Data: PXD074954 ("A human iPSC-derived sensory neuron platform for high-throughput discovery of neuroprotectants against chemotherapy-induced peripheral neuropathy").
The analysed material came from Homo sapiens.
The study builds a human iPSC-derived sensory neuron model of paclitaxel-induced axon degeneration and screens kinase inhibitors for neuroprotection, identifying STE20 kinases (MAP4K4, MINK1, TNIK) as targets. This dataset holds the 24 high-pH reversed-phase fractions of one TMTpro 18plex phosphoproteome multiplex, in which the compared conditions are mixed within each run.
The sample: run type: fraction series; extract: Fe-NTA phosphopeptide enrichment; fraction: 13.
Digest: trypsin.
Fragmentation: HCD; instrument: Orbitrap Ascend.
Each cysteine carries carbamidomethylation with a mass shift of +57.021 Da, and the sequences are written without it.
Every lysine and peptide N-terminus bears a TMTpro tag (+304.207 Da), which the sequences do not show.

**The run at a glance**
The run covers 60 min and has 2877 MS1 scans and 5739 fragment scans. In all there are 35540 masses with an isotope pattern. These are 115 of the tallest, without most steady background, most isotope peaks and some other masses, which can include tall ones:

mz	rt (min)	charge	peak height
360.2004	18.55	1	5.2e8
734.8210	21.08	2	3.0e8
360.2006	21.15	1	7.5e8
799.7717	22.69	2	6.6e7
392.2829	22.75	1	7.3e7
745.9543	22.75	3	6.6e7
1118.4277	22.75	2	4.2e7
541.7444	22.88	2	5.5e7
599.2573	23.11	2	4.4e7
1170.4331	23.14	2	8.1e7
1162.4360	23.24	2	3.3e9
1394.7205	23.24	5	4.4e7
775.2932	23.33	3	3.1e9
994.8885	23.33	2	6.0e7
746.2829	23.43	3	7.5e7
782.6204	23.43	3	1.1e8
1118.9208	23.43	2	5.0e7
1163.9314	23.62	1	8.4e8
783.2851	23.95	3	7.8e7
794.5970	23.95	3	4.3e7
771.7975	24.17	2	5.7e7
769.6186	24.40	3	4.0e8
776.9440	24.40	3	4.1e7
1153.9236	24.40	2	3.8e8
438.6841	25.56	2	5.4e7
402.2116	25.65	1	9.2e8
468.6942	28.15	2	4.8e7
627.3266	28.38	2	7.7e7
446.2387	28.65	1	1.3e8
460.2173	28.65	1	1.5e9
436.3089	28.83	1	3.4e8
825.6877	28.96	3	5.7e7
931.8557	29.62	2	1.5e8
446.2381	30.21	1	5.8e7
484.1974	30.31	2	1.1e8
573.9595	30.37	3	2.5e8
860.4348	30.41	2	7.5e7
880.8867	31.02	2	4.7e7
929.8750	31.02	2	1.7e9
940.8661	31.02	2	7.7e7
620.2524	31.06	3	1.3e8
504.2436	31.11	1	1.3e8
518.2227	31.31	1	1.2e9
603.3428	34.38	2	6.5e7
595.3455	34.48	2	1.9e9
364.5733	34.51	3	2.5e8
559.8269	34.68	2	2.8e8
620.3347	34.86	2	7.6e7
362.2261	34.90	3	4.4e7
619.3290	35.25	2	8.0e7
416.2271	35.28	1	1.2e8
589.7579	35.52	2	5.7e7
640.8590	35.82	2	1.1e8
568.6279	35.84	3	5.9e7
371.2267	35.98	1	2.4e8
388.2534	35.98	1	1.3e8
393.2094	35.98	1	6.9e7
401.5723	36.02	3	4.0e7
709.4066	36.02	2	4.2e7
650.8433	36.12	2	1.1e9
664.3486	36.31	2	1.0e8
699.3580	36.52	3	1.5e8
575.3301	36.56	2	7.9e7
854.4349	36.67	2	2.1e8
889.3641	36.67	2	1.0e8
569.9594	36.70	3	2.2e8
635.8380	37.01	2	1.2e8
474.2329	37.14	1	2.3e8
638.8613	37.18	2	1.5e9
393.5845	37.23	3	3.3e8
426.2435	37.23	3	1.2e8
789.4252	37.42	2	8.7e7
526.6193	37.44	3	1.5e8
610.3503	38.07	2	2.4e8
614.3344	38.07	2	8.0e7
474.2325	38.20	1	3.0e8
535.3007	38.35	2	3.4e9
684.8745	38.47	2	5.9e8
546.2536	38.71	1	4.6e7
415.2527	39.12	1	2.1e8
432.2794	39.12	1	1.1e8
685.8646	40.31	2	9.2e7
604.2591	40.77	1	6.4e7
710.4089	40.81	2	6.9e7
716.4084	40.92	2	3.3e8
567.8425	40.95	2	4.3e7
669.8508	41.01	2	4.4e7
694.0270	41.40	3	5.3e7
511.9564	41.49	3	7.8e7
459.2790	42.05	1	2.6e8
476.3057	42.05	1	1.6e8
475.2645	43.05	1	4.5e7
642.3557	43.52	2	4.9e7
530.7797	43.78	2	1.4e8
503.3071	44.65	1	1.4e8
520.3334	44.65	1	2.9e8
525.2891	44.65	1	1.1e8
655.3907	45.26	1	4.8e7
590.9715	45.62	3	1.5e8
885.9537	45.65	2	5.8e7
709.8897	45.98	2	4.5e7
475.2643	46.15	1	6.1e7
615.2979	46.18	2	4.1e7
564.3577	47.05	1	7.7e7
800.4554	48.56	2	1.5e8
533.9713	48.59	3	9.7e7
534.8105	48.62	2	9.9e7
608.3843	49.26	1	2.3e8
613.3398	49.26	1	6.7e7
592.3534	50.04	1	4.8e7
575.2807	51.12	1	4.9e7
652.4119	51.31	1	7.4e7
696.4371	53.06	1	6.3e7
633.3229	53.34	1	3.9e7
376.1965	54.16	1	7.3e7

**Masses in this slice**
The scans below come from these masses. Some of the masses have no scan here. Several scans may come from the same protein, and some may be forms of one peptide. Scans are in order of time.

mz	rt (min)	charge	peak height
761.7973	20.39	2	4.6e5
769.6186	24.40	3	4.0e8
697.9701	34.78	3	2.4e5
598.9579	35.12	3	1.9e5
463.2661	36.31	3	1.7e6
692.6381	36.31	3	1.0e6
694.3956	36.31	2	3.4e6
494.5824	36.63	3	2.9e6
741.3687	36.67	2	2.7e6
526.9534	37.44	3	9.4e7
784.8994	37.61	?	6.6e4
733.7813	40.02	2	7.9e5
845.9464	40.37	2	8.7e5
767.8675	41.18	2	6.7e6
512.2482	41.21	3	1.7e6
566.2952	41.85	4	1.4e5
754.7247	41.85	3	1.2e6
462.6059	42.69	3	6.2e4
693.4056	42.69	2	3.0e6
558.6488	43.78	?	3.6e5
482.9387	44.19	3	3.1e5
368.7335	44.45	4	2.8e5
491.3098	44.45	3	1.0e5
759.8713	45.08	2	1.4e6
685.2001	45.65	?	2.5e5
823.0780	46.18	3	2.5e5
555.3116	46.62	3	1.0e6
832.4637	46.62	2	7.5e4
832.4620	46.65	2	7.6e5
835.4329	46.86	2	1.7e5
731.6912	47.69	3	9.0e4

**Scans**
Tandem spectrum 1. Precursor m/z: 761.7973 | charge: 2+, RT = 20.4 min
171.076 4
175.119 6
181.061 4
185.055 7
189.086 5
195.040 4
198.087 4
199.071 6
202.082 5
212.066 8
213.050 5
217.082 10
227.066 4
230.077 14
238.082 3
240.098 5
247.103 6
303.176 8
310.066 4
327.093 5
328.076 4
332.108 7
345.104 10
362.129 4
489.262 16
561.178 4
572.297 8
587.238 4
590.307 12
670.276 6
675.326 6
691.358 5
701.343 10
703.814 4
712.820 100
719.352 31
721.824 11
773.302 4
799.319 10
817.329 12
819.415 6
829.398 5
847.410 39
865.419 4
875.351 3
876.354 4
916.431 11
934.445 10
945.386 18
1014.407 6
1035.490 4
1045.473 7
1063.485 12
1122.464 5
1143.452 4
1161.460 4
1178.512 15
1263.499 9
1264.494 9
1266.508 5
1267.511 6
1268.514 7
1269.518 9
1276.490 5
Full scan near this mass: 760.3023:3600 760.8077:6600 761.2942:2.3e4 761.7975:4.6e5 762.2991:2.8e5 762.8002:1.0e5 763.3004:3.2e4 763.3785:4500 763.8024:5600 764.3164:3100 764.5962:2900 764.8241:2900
Matches:
* S(ph)DTEQSEDNN, probability 0.99
Protein: Ankyrin-2 (ANK2, Q01484)
Annotation:
m/z 847.41: b5-H3PO4
m/z 719.35: b4-H3PO4
m/z 945.39: b5
m/z 489.26: b2-H3PO4
m/z 1178.51: b8-H3PO4
m/z 230.08: y2-NH3
m/z 1063.49: b7-H3PO4
m/z 817.33: b4
m/z 590.31: b3-H3PO4
m/z 934.45: b6-H3PO4
m/z 345.10: y3-NH3
m/z 799.32: b4-H2O
m/z 217.08: internal DT
m/z 332.11: internal SED
m/z 199.07: internal DT-H2O
m/z 670.28: b3-H2O
m/z 247.10: y2
m/z 1014.41: b6-H2O
m/z 189.09: internal DT-CO
m/z 1276.49: b8
m/z 1161.46: b7
m/z 362.13: y3
m/z 561.18: y5-NH3
m/z 587.24: b2
m/z 1143.45: b7-H2O

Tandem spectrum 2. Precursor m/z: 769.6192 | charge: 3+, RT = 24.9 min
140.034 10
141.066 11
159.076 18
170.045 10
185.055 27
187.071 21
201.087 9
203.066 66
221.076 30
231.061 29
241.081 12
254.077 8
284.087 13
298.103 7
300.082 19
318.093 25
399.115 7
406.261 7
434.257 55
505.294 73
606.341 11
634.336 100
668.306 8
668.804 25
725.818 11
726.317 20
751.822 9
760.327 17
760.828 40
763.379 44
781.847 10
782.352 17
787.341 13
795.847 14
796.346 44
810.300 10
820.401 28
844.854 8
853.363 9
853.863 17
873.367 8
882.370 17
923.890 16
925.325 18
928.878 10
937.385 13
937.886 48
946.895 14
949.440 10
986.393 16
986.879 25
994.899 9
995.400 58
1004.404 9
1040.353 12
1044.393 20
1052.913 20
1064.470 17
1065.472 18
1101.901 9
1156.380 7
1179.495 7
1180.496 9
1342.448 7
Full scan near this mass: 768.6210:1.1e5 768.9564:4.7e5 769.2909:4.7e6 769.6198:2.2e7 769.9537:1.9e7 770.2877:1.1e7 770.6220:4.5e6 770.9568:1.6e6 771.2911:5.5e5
Matches: unidentified

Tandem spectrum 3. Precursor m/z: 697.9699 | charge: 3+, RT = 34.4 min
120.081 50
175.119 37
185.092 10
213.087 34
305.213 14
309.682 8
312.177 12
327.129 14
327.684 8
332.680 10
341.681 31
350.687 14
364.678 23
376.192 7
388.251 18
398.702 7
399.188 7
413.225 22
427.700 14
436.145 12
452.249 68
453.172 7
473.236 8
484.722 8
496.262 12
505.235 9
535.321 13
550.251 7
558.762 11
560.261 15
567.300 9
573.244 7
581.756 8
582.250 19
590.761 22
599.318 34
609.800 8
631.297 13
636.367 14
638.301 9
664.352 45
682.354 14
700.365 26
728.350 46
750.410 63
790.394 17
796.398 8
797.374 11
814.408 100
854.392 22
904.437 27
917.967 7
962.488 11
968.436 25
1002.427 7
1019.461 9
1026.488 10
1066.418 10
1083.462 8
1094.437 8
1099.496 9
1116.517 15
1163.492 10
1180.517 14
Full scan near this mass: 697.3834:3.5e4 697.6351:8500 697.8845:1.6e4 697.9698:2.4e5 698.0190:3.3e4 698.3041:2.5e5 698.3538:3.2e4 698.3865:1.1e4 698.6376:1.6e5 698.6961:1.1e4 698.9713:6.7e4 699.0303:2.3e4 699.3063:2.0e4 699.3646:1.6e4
Matches:
* M(ox)FTNPDNGS(ph)PAM(ox)THR, probability 0.99
Protein: Electrogenic sodium bicarbonate cotransporter 1 (SLC4A4, Q9Y6R1)
Annotation:
m/z 814.41: b4
m/z 452.25: b1
m/z 750.41: b4-CH4SO
m/z 120.08: immonium F
m/z 728.35: y6
m/z 664.35: y6-CH4SO
m/z 175.12: y1
m/z 599.32: b2
m/z 213.09: internal PD
m/z 700.37: b3
m/z 968.44: y9-H3PO4
m/z 364.68: y6²⁺
m/z 413.23: y3
m/z 854.39: y8-H3PO4
m/z 590.76: y11-H3PO4²⁺
m/z 560.26: y4
m/z 636.37: b3-CH4SO
m/z 327.13: internal NPD
m/z 1180.52: b8-NH3
m/z 682.35: b3-H2O
m/z 427.70: y8-H3PO4²⁺
m/z 305.21: tag ion
m/z 535.32: b2-CH4SO
m/z 631.30: y5
m/z 312.18: y2
m/z 496.26: y4-CH4SO
m/z 962.49: b6-CH4SO
m/z 797.37: b4-NH3
m/z 1026.49: b6
m/z 1066.42: y9
m/z 332.68: y6-CH4SO²⁺
m/z 185.09: internal PD-CO
m/z 567.30: y5-CH4SO
m/z 796.40: b4-H2O
m/z 484.72: y9-H3PO4²⁺
m/z 1083.46: y10-H3PO4
m/z 399.19: y7-H3PO4²⁺

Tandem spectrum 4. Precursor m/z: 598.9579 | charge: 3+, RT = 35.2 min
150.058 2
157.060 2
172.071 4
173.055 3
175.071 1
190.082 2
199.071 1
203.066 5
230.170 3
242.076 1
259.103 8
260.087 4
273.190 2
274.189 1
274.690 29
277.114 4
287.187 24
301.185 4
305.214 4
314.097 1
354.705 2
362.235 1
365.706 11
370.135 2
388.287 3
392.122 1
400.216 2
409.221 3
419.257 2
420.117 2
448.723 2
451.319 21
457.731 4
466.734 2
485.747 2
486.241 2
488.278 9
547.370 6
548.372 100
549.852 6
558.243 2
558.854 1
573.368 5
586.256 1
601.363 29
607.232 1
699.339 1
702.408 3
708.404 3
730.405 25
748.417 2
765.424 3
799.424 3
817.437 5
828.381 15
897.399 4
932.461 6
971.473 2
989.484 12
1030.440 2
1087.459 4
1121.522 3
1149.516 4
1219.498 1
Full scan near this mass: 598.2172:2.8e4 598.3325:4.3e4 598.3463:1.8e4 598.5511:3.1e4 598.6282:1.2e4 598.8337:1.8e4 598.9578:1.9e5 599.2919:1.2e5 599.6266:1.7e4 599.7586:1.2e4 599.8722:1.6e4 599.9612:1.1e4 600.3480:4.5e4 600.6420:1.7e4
Matches:
* GGS(ph)LESDGCPK, probability 0.99
Protein: Methyl-CpG-binding protein 2 (MECP2, P51608)
Annotation:
m/z 548.37: y2
m/z 601.36: b4-H3PO4
m/z 274.69: y2²⁺
m/z 730.41: b5-H3PO4
m/z 451.32: y1
m/z 828.38: b5
m/z 989.48: b8-H3PO4
m/z 488.28: b3-H3PO4
m/z 932.46: b7-H3PO4
m/z 203.07: internal SD
m/z 817.44: b6-H3PO4
m/z 305.21: tag ion
m/z 897.40: b6-H2O
m/z 1087.46: b8
m/z 1149.52: b9-H3PO4
m/z 260.09: internal SDG
m/z 708.40: y3
m/z 765.42: y4
m/z 173.06: internal DG
m/z 354.71: y3²⁺
m/z 1030.44: b7
m/z 419.26: b2
m/z 420.12: internal SDGC
m/z 699.34: b4
m/z 175.07: internal SD-CO
m/z 586.26: b3
m/z 362.24: b1
m/z 242.08: internal SDG-H2O

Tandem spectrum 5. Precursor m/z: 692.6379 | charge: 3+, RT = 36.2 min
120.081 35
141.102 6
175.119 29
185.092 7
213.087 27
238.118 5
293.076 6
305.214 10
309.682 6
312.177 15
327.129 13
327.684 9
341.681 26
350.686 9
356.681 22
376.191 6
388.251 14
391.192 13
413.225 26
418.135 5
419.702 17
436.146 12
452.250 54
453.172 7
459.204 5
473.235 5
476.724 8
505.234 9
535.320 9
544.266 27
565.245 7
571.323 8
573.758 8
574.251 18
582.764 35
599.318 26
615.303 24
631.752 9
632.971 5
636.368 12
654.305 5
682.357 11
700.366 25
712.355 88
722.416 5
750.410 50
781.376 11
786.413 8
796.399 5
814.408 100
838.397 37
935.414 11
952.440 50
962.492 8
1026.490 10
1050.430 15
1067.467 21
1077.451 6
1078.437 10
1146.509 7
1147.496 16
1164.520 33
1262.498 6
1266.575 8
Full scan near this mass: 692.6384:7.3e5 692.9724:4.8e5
Against scan 3, the neutral mass is about 16.00 Da lighter. Shared peaks include that scan's b1, b2, b3, b4, b6, y1, y2 and y3. Shifted by that mass, divided by the ion's charge: that scan's y4 to 544.27, y5 to 615.30, y6 to 712.36, y6²⁺ to 356.68.
Matches:
* M(ox)FTNPDNGS(ph)PAMTHR, probability 0.99
Protein: Electrogenic sodium bicarbonate cotransporter 1 (SLC4A4, Q9Y6R1)
Annotation:
m/z 814.41: b4
m/z 712.36: y6
m/z 452.25: b1
m/z 952.44: y9-H3PO4
m/z 750.41: b4-CH4SO
m/z 838.40: y8-H3PO4
m/z 582.76: y11-H3PO4²⁺
m/z 120.08: immonium F
m/z 1164.52: y11-H3PO4
m/z 175.12: y1
m/z 544.27: y4
m/z 213.09: internal PD
m/z 413.23: y3
m/z 599.32: b2
m/z 700.37: b3
m/z 615.30: y5
m/z 356.68: y6²⁺
m/z 1067.47: y10-H3PO4
m/z 419.70: y8-H3PO4²⁺
m/z 312.18: y2
m/z 391.19: y7-H3PO4²⁺
m/z 327.13: internal NPD
m/z 636.37: b3-CH4SO
m/z 781.38: y7-H3PO4
m/z 682.36: b3-H2O
m/z 305.21: tag ion
m/z 1026.49: b6
m/z 535.32: b2-CH4SO
m/z 631.75: y11²⁺
m/z 786.41: a4
m/z 962.49: b6-CH4SO
m/z 571.32: a2
m/z 476.72: y9-H3PO4²⁺
m/z 1266.58: b9-H3PO4
m/z 185.09: internal PD-CO
m/z 1262.50: y11
m/z 796.40: b4-H2O

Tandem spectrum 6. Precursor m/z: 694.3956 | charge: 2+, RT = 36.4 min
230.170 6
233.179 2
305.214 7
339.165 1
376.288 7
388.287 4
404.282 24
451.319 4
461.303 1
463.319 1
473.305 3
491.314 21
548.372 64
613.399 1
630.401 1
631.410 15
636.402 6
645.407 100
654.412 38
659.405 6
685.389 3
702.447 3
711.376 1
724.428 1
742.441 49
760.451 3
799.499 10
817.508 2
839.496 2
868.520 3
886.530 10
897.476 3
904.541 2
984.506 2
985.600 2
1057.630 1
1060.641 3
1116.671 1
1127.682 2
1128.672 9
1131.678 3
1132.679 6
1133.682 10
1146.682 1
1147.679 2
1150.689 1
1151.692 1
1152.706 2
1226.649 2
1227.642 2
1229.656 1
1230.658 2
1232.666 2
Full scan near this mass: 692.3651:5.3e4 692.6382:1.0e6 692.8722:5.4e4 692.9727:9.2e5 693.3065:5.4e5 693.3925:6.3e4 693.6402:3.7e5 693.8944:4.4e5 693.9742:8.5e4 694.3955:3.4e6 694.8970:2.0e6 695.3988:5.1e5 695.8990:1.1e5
Matches:
* VSPAT(ph)PK, probability 0.99
Protein: Probable fibrosin-1 (FBRS, Q9HAH7)
Annotation:
m/z 645.41: precursor-H3PO4²⁺
m/z 548.37: y2
m/z 742.44: b5-H3PO4
m/z 404.28: b1
m/z 491.31: b2
m/z 631.41: y3-H3PO4
m/z 799.50: y5-H3PO4
m/z 886.53: y6-H3PO4
m/z 305.21: tag ion
m/z 376.29: a1
m/z 659.41: b4
m/z 451.32: y1
m/z 897.48: y5
m/z 702.45: y4-H3PO4
m/z 685.39: precursor-H2O²⁺
m/z 473.31: b2-H2O
m/z 839.50: b6-H3PO4
m/z 984.51: y6
m/z 463.32: a2
m/z 711.38: y3-H2O

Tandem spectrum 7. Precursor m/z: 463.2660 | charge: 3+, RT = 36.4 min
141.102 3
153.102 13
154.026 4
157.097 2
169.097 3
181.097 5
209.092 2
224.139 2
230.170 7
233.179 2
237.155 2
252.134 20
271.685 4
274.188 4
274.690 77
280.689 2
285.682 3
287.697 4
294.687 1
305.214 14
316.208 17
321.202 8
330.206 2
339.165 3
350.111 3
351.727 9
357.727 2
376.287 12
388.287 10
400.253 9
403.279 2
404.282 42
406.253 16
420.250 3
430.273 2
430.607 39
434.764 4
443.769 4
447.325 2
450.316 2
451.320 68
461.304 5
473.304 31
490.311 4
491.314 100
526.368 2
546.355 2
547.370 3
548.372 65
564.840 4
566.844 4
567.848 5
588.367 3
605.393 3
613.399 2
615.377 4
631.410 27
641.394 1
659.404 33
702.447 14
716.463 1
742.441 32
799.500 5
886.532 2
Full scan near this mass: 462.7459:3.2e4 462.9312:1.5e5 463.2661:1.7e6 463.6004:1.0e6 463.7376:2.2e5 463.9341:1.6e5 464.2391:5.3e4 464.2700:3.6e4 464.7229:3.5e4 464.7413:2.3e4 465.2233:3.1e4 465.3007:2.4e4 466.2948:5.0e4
The same neutral mass as scan 6, in a different charge state and at about the same time. Recurring here: scan 6's b1, b2, b4, y1 and y2.
Matches:
* VSPAT(ph)PK, probability 0.99
Protein: Probable fibrosin-1 (FBRS, Q9HAH7)
Annotation:
m/z 491.31: b2
m/z 274.69: y2²⁺
m/z 451.32: y1
m/z 548.37: y2
m/z 404.28: b1
m/z 430.61: precursor-H3PO4³⁺
m/z 659.40: b4
m/z 742.44: b5-H3PO4
m/z 473.30: b2-H2O
m/z 631.41: y3-H3PO4
m/z 316.21: y3-H3PO4²⁺
m/z 702.45: y4-H3PO4
m/z 305.21: tag ion
m/z 376.29: a1
m/z 400.25: y5-H3PO4²⁺
m/z 351.73: y4-H3PO4²⁺
m/z 799.50: y5-H3PO4
m/z 443.77: y6-H3PO4²⁺
m/z 169.10: internal PA
m/z 350.11: internal PAT(ph)
m/z 588.37: b3
m/z 141.10: internal PA-CO
m/z 886.53: y6-H3PO4
m/z 641.39: b4-H2O

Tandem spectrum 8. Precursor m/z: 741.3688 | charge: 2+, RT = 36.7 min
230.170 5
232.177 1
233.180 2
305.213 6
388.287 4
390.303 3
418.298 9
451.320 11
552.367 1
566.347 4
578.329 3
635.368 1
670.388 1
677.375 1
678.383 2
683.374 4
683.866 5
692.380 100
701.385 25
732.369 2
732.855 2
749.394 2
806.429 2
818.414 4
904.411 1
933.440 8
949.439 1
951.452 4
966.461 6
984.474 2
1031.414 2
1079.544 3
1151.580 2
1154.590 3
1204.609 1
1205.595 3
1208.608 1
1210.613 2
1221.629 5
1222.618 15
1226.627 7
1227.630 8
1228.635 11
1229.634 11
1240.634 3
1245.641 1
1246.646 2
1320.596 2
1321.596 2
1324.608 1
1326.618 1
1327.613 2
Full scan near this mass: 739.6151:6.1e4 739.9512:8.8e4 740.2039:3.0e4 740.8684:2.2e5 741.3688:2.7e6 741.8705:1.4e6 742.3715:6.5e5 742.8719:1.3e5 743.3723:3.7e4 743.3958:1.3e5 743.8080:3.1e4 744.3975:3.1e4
Matches:
* LCNGS(ph)DK, probability 0.99
Protein: Oxysterol-binding protein-related protein 5 (OSBPL5, Q9H0X9)
Annotation:
m/z 451.32: y1
m/z 418.30: b1
m/z 933.44: b6-H3PO4
m/z 966.46: y6-H3PO4
m/z 305.21: tag ion
m/z 818.41: b5-H3PO4
m/z 566.35: y2
m/z 578.33: b2
m/z 390.30: a1
m/z 749.39: b4
m/z 806.43: y5-H3PO4
m/z 732.86: precursor-NH3²⁺
m/z 1031.41: b6
m/z 732.37: precursor-H2O²⁺
m/z 635.37: y3-H3PO4
m/z 904.41: y5

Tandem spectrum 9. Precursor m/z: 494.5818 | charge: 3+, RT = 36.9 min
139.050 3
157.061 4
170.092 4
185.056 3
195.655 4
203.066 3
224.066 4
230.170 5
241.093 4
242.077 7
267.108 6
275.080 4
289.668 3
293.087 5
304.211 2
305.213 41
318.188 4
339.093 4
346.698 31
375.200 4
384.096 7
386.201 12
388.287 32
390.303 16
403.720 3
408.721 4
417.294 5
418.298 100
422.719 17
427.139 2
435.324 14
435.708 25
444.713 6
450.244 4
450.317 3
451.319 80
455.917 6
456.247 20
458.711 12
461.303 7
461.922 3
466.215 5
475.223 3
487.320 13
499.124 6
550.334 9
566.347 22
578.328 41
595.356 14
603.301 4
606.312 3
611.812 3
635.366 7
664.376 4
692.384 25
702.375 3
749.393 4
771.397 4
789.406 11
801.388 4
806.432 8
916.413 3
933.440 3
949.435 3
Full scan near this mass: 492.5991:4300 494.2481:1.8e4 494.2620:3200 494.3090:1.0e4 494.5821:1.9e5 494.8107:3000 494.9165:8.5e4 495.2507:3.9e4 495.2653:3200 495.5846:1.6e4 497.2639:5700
The same neutral mass as scan 8, at another charge and at about the same time. Shared peaks include scan 8's b1, b2, b4, y1 and y2.
Matches:
* LCNGS(ph)DK, probability 0.99
Protein: Oxysterol-binding protein-related protein 5 (OSBPL5, Q9H0X9)
Annotation:
m/z 418.30: b1
m/z 451.32: y1
m/z 305.21: tag ion
m/z 578.33: b2
m/z 346.70: y4-H3PO4²⁺
m/z 566.35: y2
m/z 390.30: a1
m/z 550.33: a2
m/z 806.43: y5-H3PO4
m/z 635.37: y3-H3PO4
m/z 749.39: b4
m/z 318.19: y3-H3PO4²⁺
m/z 664.38: a3
m/z 275.08: internal CN
m/z 461.92: precursor-H3PO4³⁺
m/z 403.72: y5-H3PO4²⁺
m/z 933.44: b6-H3PO4

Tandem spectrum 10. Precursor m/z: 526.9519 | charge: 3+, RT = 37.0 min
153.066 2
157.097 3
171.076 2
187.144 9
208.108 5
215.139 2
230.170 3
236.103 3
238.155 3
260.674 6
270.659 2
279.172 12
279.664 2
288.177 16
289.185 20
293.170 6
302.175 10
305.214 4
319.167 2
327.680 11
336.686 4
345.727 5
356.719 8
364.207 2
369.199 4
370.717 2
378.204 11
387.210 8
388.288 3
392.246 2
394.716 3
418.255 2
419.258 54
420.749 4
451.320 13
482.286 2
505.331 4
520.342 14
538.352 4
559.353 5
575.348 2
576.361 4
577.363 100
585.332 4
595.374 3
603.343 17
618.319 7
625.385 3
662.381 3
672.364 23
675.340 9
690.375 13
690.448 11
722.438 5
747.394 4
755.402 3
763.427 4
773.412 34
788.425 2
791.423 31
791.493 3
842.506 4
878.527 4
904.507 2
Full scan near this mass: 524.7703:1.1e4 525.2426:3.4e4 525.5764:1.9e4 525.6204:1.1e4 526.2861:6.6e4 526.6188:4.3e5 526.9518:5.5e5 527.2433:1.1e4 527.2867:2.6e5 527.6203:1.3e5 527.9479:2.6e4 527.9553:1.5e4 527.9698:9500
Matches:
* NPSSTLGS(ph)K, probability 0.99
Protein: DCN1-like protein 3 (DCUN1D3, Q8IWE4)
Annotation:
m/z 577.36: y3-H3PO4
m/z 419.26: b1
m/z 773.41: b5-H2O
m/z 791.42: b5
m/z 672.36: b4-H2O
m/z 289.19: y3-H3PO4²⁺
m/z 603.34: b3
m/z 520.34: y2-H3PO4
m/z 690.38: b4
m/z 451.32: y1
m/z 690.45: y4-H3PO4
m/z 675.34: y3
m/z 187.14: internal TL-CO
m/z 618.32: y2
m/z 260.67: y2-H3PO4²⁺
m/z 345.73: y4-H3PO4²⁺
m/z 585.33: b3-H2O
m/z 878.53: y6-H3PO4
m/z 305.21: tag ion
m/z 763.43: a5
m/z 791.49: y5-H3PO4
m/z 394.72: y4²⁺
m/z 662.38: a4
m/z 575.35: a3
m/z 904.51: b6
m/z 788.43: y4
m/z 215.14: internal TL

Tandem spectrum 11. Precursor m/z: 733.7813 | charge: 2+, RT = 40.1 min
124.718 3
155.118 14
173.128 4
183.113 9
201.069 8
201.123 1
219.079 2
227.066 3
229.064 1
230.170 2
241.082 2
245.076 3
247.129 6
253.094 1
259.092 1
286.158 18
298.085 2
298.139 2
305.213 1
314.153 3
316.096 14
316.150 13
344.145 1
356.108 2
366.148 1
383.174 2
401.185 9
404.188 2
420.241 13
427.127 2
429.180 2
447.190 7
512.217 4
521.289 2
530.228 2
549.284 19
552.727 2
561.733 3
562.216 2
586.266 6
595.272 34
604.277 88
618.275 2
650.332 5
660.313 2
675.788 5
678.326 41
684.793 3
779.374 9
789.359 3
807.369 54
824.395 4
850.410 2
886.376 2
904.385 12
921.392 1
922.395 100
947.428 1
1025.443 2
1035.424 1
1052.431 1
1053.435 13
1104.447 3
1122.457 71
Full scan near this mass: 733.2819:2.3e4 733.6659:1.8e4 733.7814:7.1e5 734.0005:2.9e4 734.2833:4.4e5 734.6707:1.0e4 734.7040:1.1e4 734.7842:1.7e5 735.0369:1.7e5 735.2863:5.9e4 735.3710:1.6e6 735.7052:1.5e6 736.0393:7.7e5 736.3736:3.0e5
Matches:
* DEEEDMS(ph)LD, probability 0.99
Protein: Proteasomal ubiquitin receptor ADRM1 (ADRM1, Q16186)
Annotation:
m/z 922.40: b5
m/z 1122.46: b7-H3PO4
m/z 807.37: b4
m/z 678.33: b3
m/z 549.28: b2
m/z 316.15: y3-H3PO4
m/z 1053.44: b6
m/z 420.24: b1
m/z 904.39: b5-H2O
m/z 779.37: a4
m/z 447.19: y4-H3PO4
m/z 247.13: y2
m/z 650.33: a3
m/z 227.07: internal ED-H2O
m/z 789.36: b4-H2O
m/z 245.08: internal ED
m/z 684.79: precursor-H3PO4²⁺
m/z 521.29: a2
m/z 241.08: internal EE-H2O
m/z 1025.44: a6
m/z 562.22: y5-H3PO4
m/z 660.31: b3-H2O
m/z 1035.42: b6-H2O
m/z 305.21: tag ion
m/z 259.09: internal EE

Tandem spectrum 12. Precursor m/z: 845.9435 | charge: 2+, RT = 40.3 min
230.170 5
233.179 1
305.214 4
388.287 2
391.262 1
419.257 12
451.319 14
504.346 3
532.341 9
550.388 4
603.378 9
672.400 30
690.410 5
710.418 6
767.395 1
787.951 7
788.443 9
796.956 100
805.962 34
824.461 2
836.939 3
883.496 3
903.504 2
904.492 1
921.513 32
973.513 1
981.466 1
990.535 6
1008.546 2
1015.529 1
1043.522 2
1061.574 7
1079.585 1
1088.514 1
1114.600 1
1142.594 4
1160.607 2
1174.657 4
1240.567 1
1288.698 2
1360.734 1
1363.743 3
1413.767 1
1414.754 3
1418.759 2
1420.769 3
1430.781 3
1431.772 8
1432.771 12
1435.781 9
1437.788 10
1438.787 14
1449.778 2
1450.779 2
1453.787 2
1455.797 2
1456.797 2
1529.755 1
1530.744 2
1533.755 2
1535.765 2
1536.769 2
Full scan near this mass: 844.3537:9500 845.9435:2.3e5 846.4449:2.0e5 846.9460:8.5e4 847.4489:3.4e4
Matches:
* NLAS(ph)PNCVK, probability 0.99
Protein: E3 ubiquitin-protein ligase Praja-1 (PJA1, Q8NG27)
Annotation:
m/z 796.96: precursor-H3PO4²⁺
m/z 921.51: y5
m/z 672.40: b4-H3PO4
m/z 451.32: y1
m/z 419.26: b1
m/z 603.38: b3
m/z 532.34: b2
m/z 1061.57: y7-H3PO4
m/z 990.54: y6-H3PO4
m/z 710.42: y3
m/z 1142.59: b8-H3PO4
m/z 550.39: y2
m/z 305.21: tag ion
m/z 1174.66: y8-H3PO4
m/z 504.35: a2
m/z 836.94: precursor-H2O²⁺
m/z 883.50: b6-H3PO4
m/z 824.46: y4
m/z 1043.52: b7-H3PO4
m/z 1240.57: b8
m/z 904.49: y5-NH3
m/z 391.26: a1
m/z 1088.51: y6
m/z 981.47: b6

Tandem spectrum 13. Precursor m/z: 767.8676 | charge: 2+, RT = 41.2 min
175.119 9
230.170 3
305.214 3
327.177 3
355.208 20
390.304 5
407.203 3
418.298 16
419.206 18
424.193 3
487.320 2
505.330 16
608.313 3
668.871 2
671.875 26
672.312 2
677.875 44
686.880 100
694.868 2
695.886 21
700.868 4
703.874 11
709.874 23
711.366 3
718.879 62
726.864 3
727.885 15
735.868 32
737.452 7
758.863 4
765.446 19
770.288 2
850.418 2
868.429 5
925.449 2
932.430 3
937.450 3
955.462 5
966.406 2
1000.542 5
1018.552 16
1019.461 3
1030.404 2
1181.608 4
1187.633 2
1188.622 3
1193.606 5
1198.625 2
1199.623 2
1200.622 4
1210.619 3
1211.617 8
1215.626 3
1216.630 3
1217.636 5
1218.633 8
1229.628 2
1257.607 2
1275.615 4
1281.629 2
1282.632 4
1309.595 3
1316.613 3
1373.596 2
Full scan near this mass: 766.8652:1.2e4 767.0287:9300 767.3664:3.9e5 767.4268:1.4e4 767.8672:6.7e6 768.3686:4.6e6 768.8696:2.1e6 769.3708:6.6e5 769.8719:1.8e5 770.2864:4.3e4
Matches:
* LSPYPSS(ph)PM(ox)R, probability 0.90
* LSPYPS(ph)SPM(ox)R, probability 0.05
Protein: WD repeat-containing protein 47 (WDR47, O94967)
Annotation for the leading candidate:
m/z 718.88: precursor-H3PO4²⁺
m/z 735.87: precursor-CH4SO²⁺
m/z 355.21: y3-CH4SO
m/z 765.45: b4
m/z 419.21: y3
m/z 505.33: b2
m/z 1018.55: b7-H3PO4
m/z 418.30: b1
m/z 175.12: y1
m/z 737.45: a4
m/z 390.30: a1
m/z 758.86: precursor-H2O²⁺
m/z 305.21: tag ion
m/z 1019.46: y9-H3PO4
m/z 932.43: y8-H3PO4
m/z 1030.40: y8
m/z 966.41: y8-CH4SO
m/z 672.31: y6-H3PO4
m/z 487.32: b2-H2O
m/z 770.29: y6

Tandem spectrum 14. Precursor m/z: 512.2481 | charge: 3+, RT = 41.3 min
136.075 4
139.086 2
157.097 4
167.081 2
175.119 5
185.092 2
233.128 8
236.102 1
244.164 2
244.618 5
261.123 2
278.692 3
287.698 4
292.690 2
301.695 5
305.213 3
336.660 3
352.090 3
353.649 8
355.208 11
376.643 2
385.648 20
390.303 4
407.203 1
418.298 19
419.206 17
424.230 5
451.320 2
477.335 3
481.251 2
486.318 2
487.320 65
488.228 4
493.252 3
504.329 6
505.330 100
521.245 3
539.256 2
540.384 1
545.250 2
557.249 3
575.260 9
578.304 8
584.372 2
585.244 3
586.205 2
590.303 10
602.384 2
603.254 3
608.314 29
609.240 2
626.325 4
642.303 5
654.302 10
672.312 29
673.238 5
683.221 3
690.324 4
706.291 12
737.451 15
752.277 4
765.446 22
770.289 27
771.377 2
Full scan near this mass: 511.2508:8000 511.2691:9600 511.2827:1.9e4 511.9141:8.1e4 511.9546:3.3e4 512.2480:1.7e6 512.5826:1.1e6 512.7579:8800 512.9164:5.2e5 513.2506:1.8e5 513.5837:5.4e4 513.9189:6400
The same neutral mass as scan 13, at another charge and at about the same time. The peaks in common include that scan's b1, b2, b4, y1, y3 and y6.
Matches:
* LSPYPSS(ph)PM(ox)R, probability 0.99
Protein: WD repeat-containing protein 47 (WDR47, O94967)
Annotation:
m/z 505.33: b2
m/z 487.32: b2-H2O
m/z 672.31: y6-H3PO4
m/z 770.29: y6
m/z 765.45: b4
m/z 385.65: y6²⁺
m/z 418.30: b1
m/z 419.21: y3
m/z 737.45: a4
m/z 706.29: y6-CH4SO
m/z 355.21: y3-CH4SO
m/z 575.26: y5-H3PO4
m/z 233.13: internal PY-CO
m/z 353.65: y6-CH4SO²⁺
m/z 244.62: y4-H3PO4²⁺
m/z 175.12: y1
m/z 673.24: y5
m/z 136.08: immonium Y
m/z 390.30: a1
m/z 752.28: y6-H2O
m/z 488.23: y4-H3PO4
m/z 157.10: internal SP-CO
m/z 477.34: a2
m/z 352.09: internal PSS(ph)
m/z 305.21: tag ion
m/z 336.66: y6-H3PO4²⁺
m/z 609.24: y5-CH4SO
m/z 167.08: internal SP-H2O
m/z 602.38: b3
m/z 584.37: b3-H2O
m/z 376.64: y6-H2O²⁺
m/z 185.09: internal SP
m/z 261.12: internal PY
m/z 586.21: y4

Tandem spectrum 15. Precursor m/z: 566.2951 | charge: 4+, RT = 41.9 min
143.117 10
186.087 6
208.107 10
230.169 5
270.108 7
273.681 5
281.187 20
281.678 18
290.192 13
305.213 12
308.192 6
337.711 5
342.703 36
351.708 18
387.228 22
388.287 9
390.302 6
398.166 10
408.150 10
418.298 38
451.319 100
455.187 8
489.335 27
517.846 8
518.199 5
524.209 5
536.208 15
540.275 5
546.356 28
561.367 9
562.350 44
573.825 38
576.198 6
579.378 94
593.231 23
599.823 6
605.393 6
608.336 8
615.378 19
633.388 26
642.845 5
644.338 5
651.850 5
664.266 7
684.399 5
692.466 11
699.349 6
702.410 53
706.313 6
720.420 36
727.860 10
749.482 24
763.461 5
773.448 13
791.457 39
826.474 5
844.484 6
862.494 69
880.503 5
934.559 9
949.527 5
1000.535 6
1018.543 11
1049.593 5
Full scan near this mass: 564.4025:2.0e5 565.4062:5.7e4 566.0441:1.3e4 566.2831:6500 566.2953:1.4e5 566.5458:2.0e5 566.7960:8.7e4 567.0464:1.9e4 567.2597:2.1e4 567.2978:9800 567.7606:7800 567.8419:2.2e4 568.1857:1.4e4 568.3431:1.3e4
Matches:
* LAGSSAASS(ph)PN(deam)GQGLQK, probability 0.90
Protein: Zinc finger protein 423 (ZNF423, Q2M1K9)
Annotation:
m/z 451.32: y1
m/z 579.38: y2
m/z 862.49: b7
m/z 702.41: b5-H2O
m/z 562.35: y2-NH3
m/z 791.46: b6
m/z 573.83: y8²⁺
m/z 418.30: b1
m/z 720.42: b5
m/z 546.36: b3
m/z 489.34: b2
m/z 633.39: b4
m/z 749.48: y4
m/z 615.38: b4-H2O
m/z 281.68: y2-NH3²⁺
m/z 290.19: y2²⁺
m/z 773.45: b6-H2O
m/z 305.21: tag ion
m/z 1018.54: b9-H3PO4
m/z 692.47: y3
m/z 398.17: internal PN(deam)GQ
m/z 561.37: y2-H2O
m/z 934.56: y6
m/z 608.34: y9-H3PO4²⁺
m/z 455.19: internal PN(deam)GQG
m/z 270.11: internal PN(deam)G
m/z 844.48: b7-H2O
m/z 605.39: a4
m/z 186.09: internal GQ
m/z 390.30: a1
m/z 763.46: a6
m/z 1049.59: y7
m/z 651.85: y10-H3PO4²⁺
m/z 949.53: b8

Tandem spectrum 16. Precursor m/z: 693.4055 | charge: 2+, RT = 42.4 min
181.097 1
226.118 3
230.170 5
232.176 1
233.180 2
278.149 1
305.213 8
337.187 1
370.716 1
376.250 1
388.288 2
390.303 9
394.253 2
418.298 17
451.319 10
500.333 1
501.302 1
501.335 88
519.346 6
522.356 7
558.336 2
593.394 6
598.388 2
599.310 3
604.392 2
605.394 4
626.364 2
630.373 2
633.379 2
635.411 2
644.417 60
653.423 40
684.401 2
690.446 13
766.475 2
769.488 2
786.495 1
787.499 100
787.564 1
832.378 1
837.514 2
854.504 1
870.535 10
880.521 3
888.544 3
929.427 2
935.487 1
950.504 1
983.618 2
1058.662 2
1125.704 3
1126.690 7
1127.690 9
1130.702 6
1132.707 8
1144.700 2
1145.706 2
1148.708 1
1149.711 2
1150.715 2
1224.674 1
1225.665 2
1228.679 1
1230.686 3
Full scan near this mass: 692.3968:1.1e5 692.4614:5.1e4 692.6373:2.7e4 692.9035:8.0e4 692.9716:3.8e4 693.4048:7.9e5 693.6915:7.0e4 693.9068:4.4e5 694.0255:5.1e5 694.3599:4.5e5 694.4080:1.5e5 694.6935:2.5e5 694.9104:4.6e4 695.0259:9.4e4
Matches:
* IT(ph)PPAAK, probability 0.99
Protein: Nuclear pore complex protein Nup214 (NUP214, P35658)
Annotation:
m/z 787.50: y5
m/z 501.34: b2-H3PO4
m/z 644.42: precursor-H3PO4²⁺
m/z 418.30: b1
m/z 690.45: y4
m/z 870.54: y6-H3PO4
m/z 451.32: y1
m/z 390.30: a1
m/z 305.21: tag ion
m/z 522.36: y2
m/z 593.39: y3
m/z 599.31: b2
m/z 394.25: y5²⁺
m/z 598.39: b3-H3PO4
m/z 766.48: b5-H3PO4
m/z 684.40: precursor-H2O²⁺
m/z 837.51: b6-H3PO4
m/z 935.49: b6
m/z 950.50: y6-H2O
m/z 337.19: internal PPAA

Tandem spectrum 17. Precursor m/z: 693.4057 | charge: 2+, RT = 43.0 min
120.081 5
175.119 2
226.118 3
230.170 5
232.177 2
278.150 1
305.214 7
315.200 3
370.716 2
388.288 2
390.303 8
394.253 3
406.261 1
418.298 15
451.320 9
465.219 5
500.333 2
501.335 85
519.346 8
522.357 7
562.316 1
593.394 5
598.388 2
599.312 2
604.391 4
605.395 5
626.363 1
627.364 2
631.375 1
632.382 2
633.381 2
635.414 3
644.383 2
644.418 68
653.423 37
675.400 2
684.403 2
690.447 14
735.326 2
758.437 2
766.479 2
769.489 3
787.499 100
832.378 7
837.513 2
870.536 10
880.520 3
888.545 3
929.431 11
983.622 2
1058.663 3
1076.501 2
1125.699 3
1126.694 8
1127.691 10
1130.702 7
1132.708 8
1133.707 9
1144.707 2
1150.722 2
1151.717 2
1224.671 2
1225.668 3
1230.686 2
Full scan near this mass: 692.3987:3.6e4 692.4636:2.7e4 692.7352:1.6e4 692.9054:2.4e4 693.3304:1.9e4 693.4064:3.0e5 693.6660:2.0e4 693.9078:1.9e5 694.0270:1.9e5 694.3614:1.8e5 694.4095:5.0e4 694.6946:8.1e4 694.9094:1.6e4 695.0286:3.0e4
The same precursor as scan 16. Recurring here: scan 16's b1, b2, y1, y2, y3, y4, y5 and y5²⁺.
Matches:
* IT(ph)PPAAK, probability 0.99
Protein: Nuclear pore complex protein Nup214 (NUP214, P35658)
Annotation:
m/z 787.50: y5
m/z 501.34: b2-H3PO4
m/z 644.42: precursor-H3PO4²⁺
m/z 418.30: b1
m/z 690.45: y4
m/z 870.54: y6-H3PO4
m/z 451.32: y1
m/z 390.30: a1
m/z 305.21: tag ion
m/z 522.36: y2
m/z 593.39: y3
m/z 394.25: y5²⁺
m/z 837.51: b6-H3PO4
m/z 599.31: b2
m/z 684.40: precursor-H2O²⁺
m/z 598.39: b3-H3PO4
m/z 766.48: b5-H3PO4

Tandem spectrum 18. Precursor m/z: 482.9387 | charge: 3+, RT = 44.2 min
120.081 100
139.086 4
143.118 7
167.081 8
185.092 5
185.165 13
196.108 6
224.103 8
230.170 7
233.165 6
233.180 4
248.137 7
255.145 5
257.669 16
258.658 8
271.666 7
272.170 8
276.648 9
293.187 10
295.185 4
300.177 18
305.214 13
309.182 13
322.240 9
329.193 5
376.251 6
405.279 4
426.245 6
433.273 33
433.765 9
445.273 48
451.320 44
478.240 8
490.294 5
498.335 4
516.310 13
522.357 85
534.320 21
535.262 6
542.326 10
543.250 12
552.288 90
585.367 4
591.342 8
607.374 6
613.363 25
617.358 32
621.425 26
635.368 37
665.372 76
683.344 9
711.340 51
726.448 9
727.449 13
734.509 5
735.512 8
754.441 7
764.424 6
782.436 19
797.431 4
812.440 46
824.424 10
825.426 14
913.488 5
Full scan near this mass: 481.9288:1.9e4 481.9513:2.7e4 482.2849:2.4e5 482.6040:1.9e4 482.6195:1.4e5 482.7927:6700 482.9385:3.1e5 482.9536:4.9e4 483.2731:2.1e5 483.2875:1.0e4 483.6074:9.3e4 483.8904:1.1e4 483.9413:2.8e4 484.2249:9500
Matches:
* QTTFLGS(-h2o)PGPR, probability 0.90
Protein: Oxysterol-binding protein-related protein 5 (OSBPL5, Q9H0X9)
Annotation:
m/z 120.08: immonium F
m/z 552.29: y6
m/z 665.37: y7
m/z 812.44: y8
m/z 635.37: b3
m/z 433.27: b1
m/z 617.36: b3-H2O
m/z 534.32: b2
m/z 782.44: b4
m/z 516.31: b2-H2O
m/z 305.21: tag ion
m/z 276.65: y6²⁺
m/z 224.10: internal GS(-h2o)P
m/z 167.08: internal S(-h2o)P
m/z 272.17: y2
m/z 478.24: y5-NH3
m/z 248.14: y5²⁺
m/z 754.44: a4
m/z 764.42: b4-H2O
m/z 426.25: y4
m/z 535.26: y6-NH3
m/z 607.37: a3
m/z 255.15: y2-NH3
m/z 329.19: y3
m/z 913.49: y9
m/z 139.09: internal S(-h2o)P-CO
m/z 405.28: a1

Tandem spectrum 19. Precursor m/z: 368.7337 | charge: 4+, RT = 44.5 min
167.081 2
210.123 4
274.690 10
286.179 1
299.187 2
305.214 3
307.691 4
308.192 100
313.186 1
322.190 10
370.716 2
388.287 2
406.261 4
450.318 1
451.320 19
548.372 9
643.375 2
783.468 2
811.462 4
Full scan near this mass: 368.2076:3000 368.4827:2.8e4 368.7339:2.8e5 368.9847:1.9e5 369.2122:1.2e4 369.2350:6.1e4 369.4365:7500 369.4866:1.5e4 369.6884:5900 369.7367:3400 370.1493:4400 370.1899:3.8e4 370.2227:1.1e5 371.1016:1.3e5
Matches:
* TAS(-h2o)PPALPK, probability 0.85
* other, probability 0.15
Protein: PR domain zinc finger protein 2 (PRDM2, Q13029)
Annotation:
m/z 451.32: y1
m/z 274.69: y2²⁺
m/z 548.37: y2
m/z 406.26: b1
m/z 811.46: b6
m/z 305.21: tag ion
m/z 783.47: a6
m/z 643.38: b4

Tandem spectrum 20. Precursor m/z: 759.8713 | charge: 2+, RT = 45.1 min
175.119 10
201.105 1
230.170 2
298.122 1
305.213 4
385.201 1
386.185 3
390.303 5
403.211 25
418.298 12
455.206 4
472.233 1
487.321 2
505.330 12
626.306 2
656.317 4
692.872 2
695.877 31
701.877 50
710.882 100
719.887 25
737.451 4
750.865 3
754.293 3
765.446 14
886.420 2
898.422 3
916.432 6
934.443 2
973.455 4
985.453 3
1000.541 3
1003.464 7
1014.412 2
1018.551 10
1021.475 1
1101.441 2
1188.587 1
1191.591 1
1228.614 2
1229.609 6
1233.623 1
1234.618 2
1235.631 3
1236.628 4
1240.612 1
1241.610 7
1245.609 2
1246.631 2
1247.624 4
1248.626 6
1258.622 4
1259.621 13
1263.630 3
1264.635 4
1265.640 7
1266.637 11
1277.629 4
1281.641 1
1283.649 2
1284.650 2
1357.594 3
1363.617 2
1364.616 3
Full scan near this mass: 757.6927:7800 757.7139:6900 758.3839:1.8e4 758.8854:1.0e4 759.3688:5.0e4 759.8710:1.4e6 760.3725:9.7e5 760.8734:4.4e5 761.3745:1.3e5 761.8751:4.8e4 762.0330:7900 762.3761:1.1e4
Compared with scan 13, the neutral mass is about 15.99 Da lighter. The peaks in common include that scan's b1, b2, b4 and y1. Shifted by that mass: scan 13's y3 to 403.21, y6 to 754.29, y8 to 1014.41.
Matches:
* LSPYPSS(ph)PMR, probability 0.98
Protein: WD repeat-containing protein 47 (WDR47, O94967)
Annotation:
m/z 710.88: precursor-H3PO4²⁺
m/z 403.21: y3
m/z 765.45: b4
m/z 418.30: b1
m/z 505.33: b2
m/z 1018.55: b7-H3PO4
m/z 175.12: y1
m/z 1003.46: y9-H3PO4
m/z 916.43: y8-H3PO4
m/z 390.30: a1
m/z 737.45: a4
m/z 656.32: y6-H3PO4
m/z 305.21: tag ion
m/z 750.87: precursor-H2O²⁺
m/z 754.29: y6
m/z 386.19: y3-NH3
m/z 1014.41: y8
m/z 1101.44: y9
m/z 487.32: b2-H2O
m/z 472.23: y4-H3PO4
m/z 385.20: y3-H2O

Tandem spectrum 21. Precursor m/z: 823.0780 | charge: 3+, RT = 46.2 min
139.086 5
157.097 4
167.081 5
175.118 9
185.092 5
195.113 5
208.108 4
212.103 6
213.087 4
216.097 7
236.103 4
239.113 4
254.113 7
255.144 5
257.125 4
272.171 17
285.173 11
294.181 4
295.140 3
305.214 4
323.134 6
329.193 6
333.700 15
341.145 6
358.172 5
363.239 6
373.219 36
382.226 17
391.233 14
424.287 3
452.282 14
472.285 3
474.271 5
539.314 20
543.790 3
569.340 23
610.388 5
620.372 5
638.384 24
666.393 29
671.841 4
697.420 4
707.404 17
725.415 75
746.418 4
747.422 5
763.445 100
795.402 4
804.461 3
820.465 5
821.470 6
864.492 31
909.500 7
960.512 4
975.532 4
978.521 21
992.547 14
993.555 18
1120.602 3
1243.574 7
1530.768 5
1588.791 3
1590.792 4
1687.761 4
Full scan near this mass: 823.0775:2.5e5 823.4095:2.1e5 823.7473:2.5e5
Matches:
* FSVSPSS(ph)PSSQQTPPPVTPR, probability 0.75
* FSVSPSSPSS(ph)QQTPPPVTPR, probability 0.10
* FSVSPSSPS(ph)SQQTPPPVTPR, probability 0.10
Protein: Dedicator of cytokinesis protein 1 (DOCK1, Q14185)
Annotation for the leading candidate:
m/z 763.45: y7
m/z 725.42: b4
m/z 373.22: y3
m/z 864.49: y8
m/z 666.39: y6
m/z 638.38: b3
m/z 569.34: y5
m/z 978.52: b7-H3PO4
m/z 539.31: b2
m/z 272.17: y2
m/z 707.40: b4-H2O
m/z 382.23: y7²⁺
m/z 333.70: y6²⁺
m/z 391.23: internal PPPV
m/z 992.55: y9
m/z 452.28: b1
m/z 285.17: y5²⁺
m/z 175.12: y1
m/z 216.10: internal SQ
m/z 909.50: b6
m/z 610.39: a3
m/z 167.08: internal SP-H2O
m/z 255.14: y2-NH3
m/z 620.37: b3-H2O
m/z 195.11: internal PP
m/z 185.09: internal SP
m/z 358.17: internal QQT
m/z 157.10: internal SP-CO
m/z 1687.76: b13-NH3
m/z 975.53: y9-NH3
m/z 697.42: a4
m/z 294.18: internal PPV
m/z 257.13: internal QQ
m/z 746.42: y7-NH3
m/z 305.21: tag ion
m/z 472.29: y4
m/z 1120.60: y10
m/z 424.29: a1
m/z 804.46: b5-H2O

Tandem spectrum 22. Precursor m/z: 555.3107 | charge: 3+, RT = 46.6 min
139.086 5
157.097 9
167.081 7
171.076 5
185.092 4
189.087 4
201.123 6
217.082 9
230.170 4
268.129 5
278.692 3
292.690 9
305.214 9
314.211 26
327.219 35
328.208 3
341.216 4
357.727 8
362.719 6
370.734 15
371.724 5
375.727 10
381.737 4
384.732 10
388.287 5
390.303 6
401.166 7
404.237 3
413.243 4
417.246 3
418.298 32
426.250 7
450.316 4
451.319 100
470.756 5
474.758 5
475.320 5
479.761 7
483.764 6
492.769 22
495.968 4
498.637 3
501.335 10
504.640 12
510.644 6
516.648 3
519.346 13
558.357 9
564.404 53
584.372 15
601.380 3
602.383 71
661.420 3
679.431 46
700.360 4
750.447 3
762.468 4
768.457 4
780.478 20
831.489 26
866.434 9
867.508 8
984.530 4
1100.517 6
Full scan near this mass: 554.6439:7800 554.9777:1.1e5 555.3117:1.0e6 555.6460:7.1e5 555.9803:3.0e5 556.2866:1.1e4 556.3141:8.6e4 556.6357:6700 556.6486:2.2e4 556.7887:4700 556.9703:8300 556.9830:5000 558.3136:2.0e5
Matches:
* LTT(ph)PSTDLK, probability 0.98
Protein: Sodium- and chloride-dependent GABA transporter 3 (SLC6A11, P48066)
Annotation:
m/z 451.32: y1
m/z 602.38: b3-H3PO4
m/z 564.40: y2
m/z 679.43: y3
m/z 418.30: b1
m/z 780.48: y4
m/z 519.35: b2
m/z 501.34: b2-H2O
m/z 305.21: tag ion
m/z 866.43: b5-H2O
m/z 157.10: internal PS-CO
m/z 217.08: internal TD
m/z 867.51: y5
m/z 167.08: internal PS-H2O
m/z 401.17: internal PSTD
m/z 390.30: a1
m/z 1100.52: b7
m/z 171.08: internal ST-H2O
m/z 700.36: b3
m/z 381.74: y4-H2O²⁺
m/z 185.09: internal PS
m/z 189.09: internal ST
m/z 762.47: y4-H2O
m/z 661.42: y3-H2O

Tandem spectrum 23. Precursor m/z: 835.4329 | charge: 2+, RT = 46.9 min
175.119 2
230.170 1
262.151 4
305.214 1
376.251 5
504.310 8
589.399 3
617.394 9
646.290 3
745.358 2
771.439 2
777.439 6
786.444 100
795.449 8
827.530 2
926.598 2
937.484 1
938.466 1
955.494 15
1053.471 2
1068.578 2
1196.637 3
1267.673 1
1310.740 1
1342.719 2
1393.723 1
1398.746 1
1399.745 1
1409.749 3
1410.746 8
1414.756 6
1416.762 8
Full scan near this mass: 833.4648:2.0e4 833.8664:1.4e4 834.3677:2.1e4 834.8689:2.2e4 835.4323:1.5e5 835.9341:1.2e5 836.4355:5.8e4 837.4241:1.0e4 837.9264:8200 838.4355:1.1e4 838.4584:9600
Matches:
* AQIPIVGS(ph)NGSSR, probability 0.50
* AQIPIVGSNGS(ph)SR, probability 0.45
Protein: Sodium- and chloride-dependent glycine transporter 1 (SLC6A9, P48067)
Annotation for the leading candidate:
m/z 786.44: precursor-H3PO4²⁺
m/z 955.49: y10-H3PO4
m/z 617.39: b3
m/z 504.31: b2
m/z 376.25: b1
m/z 262.15: y2
m/z 1196.64: y12-H3PO4
m/z 646.29: y7-H3PO4
m/z 589.40: a3
m/z 827.53: b5
m/z 926.60: b6
m/z 1068.58: y11-H3PO4
m/z 1053.47: y10
m/z 745.36: y8-H3PO4
m/z 175.12: y1
m/z 1310.74: b11-H3PO4
m/z 305.21: tag ion

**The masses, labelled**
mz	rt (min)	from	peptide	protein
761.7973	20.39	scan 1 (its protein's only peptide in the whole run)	S(ph)DTEQSEDNN	ANK2 (rests on one peptide)
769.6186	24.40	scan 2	no label	-
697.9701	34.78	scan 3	M(ox)FTNPDNGS(ph)PAM(ox)THR	SLC4A4
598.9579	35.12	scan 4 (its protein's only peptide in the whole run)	GGS(ph)LESDGCPK	MECP2 (rests on one peptide)
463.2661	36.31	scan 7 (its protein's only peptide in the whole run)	VSPAT(ph)PK	FBRS (rests on one peptide)
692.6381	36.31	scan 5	M(ox)FTNPDNGS(ph)PAMTHR	SLC4A4
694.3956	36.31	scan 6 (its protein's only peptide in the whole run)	VSPAT(ph)PK	FBRS (rests on one peptide)
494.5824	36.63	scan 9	LCNGS(ph)DK	OSBPL5
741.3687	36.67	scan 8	LCNGS(ph)DK	OSBPL5
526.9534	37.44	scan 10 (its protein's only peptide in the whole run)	NPSSTLGS(ph)K	DCUN1D3 (rests on one peptide)
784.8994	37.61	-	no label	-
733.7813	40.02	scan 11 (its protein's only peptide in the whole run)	DEEEDMS(ph)LD	ADRM1 (rests on one peptide)
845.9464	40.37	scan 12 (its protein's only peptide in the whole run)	NLAS(ph)PNCVK	PJA1 (rests on one peptide)
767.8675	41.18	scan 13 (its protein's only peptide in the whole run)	LSPYPSS(ph)PM(ox)R (site uncertain)	WDR47 (rests on one peptide)
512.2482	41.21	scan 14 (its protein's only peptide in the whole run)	LSPYPSS(ph)PM(ox)R	WDR47 (rests on one peptide)
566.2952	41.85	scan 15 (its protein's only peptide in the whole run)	LAGSSAASS(ph)PN(deam)GQGLQK	ZNF423 (rests on one peptide)
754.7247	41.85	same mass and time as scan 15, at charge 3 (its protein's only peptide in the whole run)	LAGSSAASS(ph)PN(deam)GQGLQK	ZNF423 (rests on one peptide)
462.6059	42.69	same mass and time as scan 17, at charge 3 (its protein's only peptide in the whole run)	IT(ph)PPAAK	NUP214 (rests on one peptide)
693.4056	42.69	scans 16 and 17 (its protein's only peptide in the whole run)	IT(ph)PPAAK	NUP214 (rests on one peptide)
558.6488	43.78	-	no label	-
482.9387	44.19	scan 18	QTTFLGS(-h2o)PGPR	OSBPL5
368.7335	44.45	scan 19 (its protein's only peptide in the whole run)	TAS(-h2o)PPALPK	PRDM2 (rests on one peptide)
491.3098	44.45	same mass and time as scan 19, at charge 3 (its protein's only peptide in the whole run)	TAS(-h2o)PPALPK	PRDM2 (rests on one peptide)
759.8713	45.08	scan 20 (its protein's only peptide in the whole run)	LSPYPSS(ph)PMR	WDR47 (rests on one peptide)
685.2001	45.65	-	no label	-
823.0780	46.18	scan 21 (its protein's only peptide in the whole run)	FSVSPSS(ph)PSSQQTPPPVTPR (site uncertain)	DOCK1 (rests on one peptide)
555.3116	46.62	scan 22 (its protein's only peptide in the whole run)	LTT(ph)PSTDLK	SLC6A11 (rests on one peptide)
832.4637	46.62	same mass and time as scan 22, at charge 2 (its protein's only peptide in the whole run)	LTT(ph)PSTDLK	SLC6A11 (rests on one peptide)
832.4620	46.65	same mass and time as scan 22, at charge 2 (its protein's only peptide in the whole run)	LTT(ph)PSTDLK	SLC6A11 (rests on one peptide)
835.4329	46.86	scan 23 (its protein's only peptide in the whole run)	AQIPIVGS(ph)NGSSR (site uncertain)	SLC6A9 (rests on one peptide)
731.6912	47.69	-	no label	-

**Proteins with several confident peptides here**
- Scans 8, 9 and 18: 2 peptides of Oxysterol-binding protein-related protein 5 (OSBPL5, Q9H0X9). These scans cover residues 78-84 and 741-751 of its 879 residues.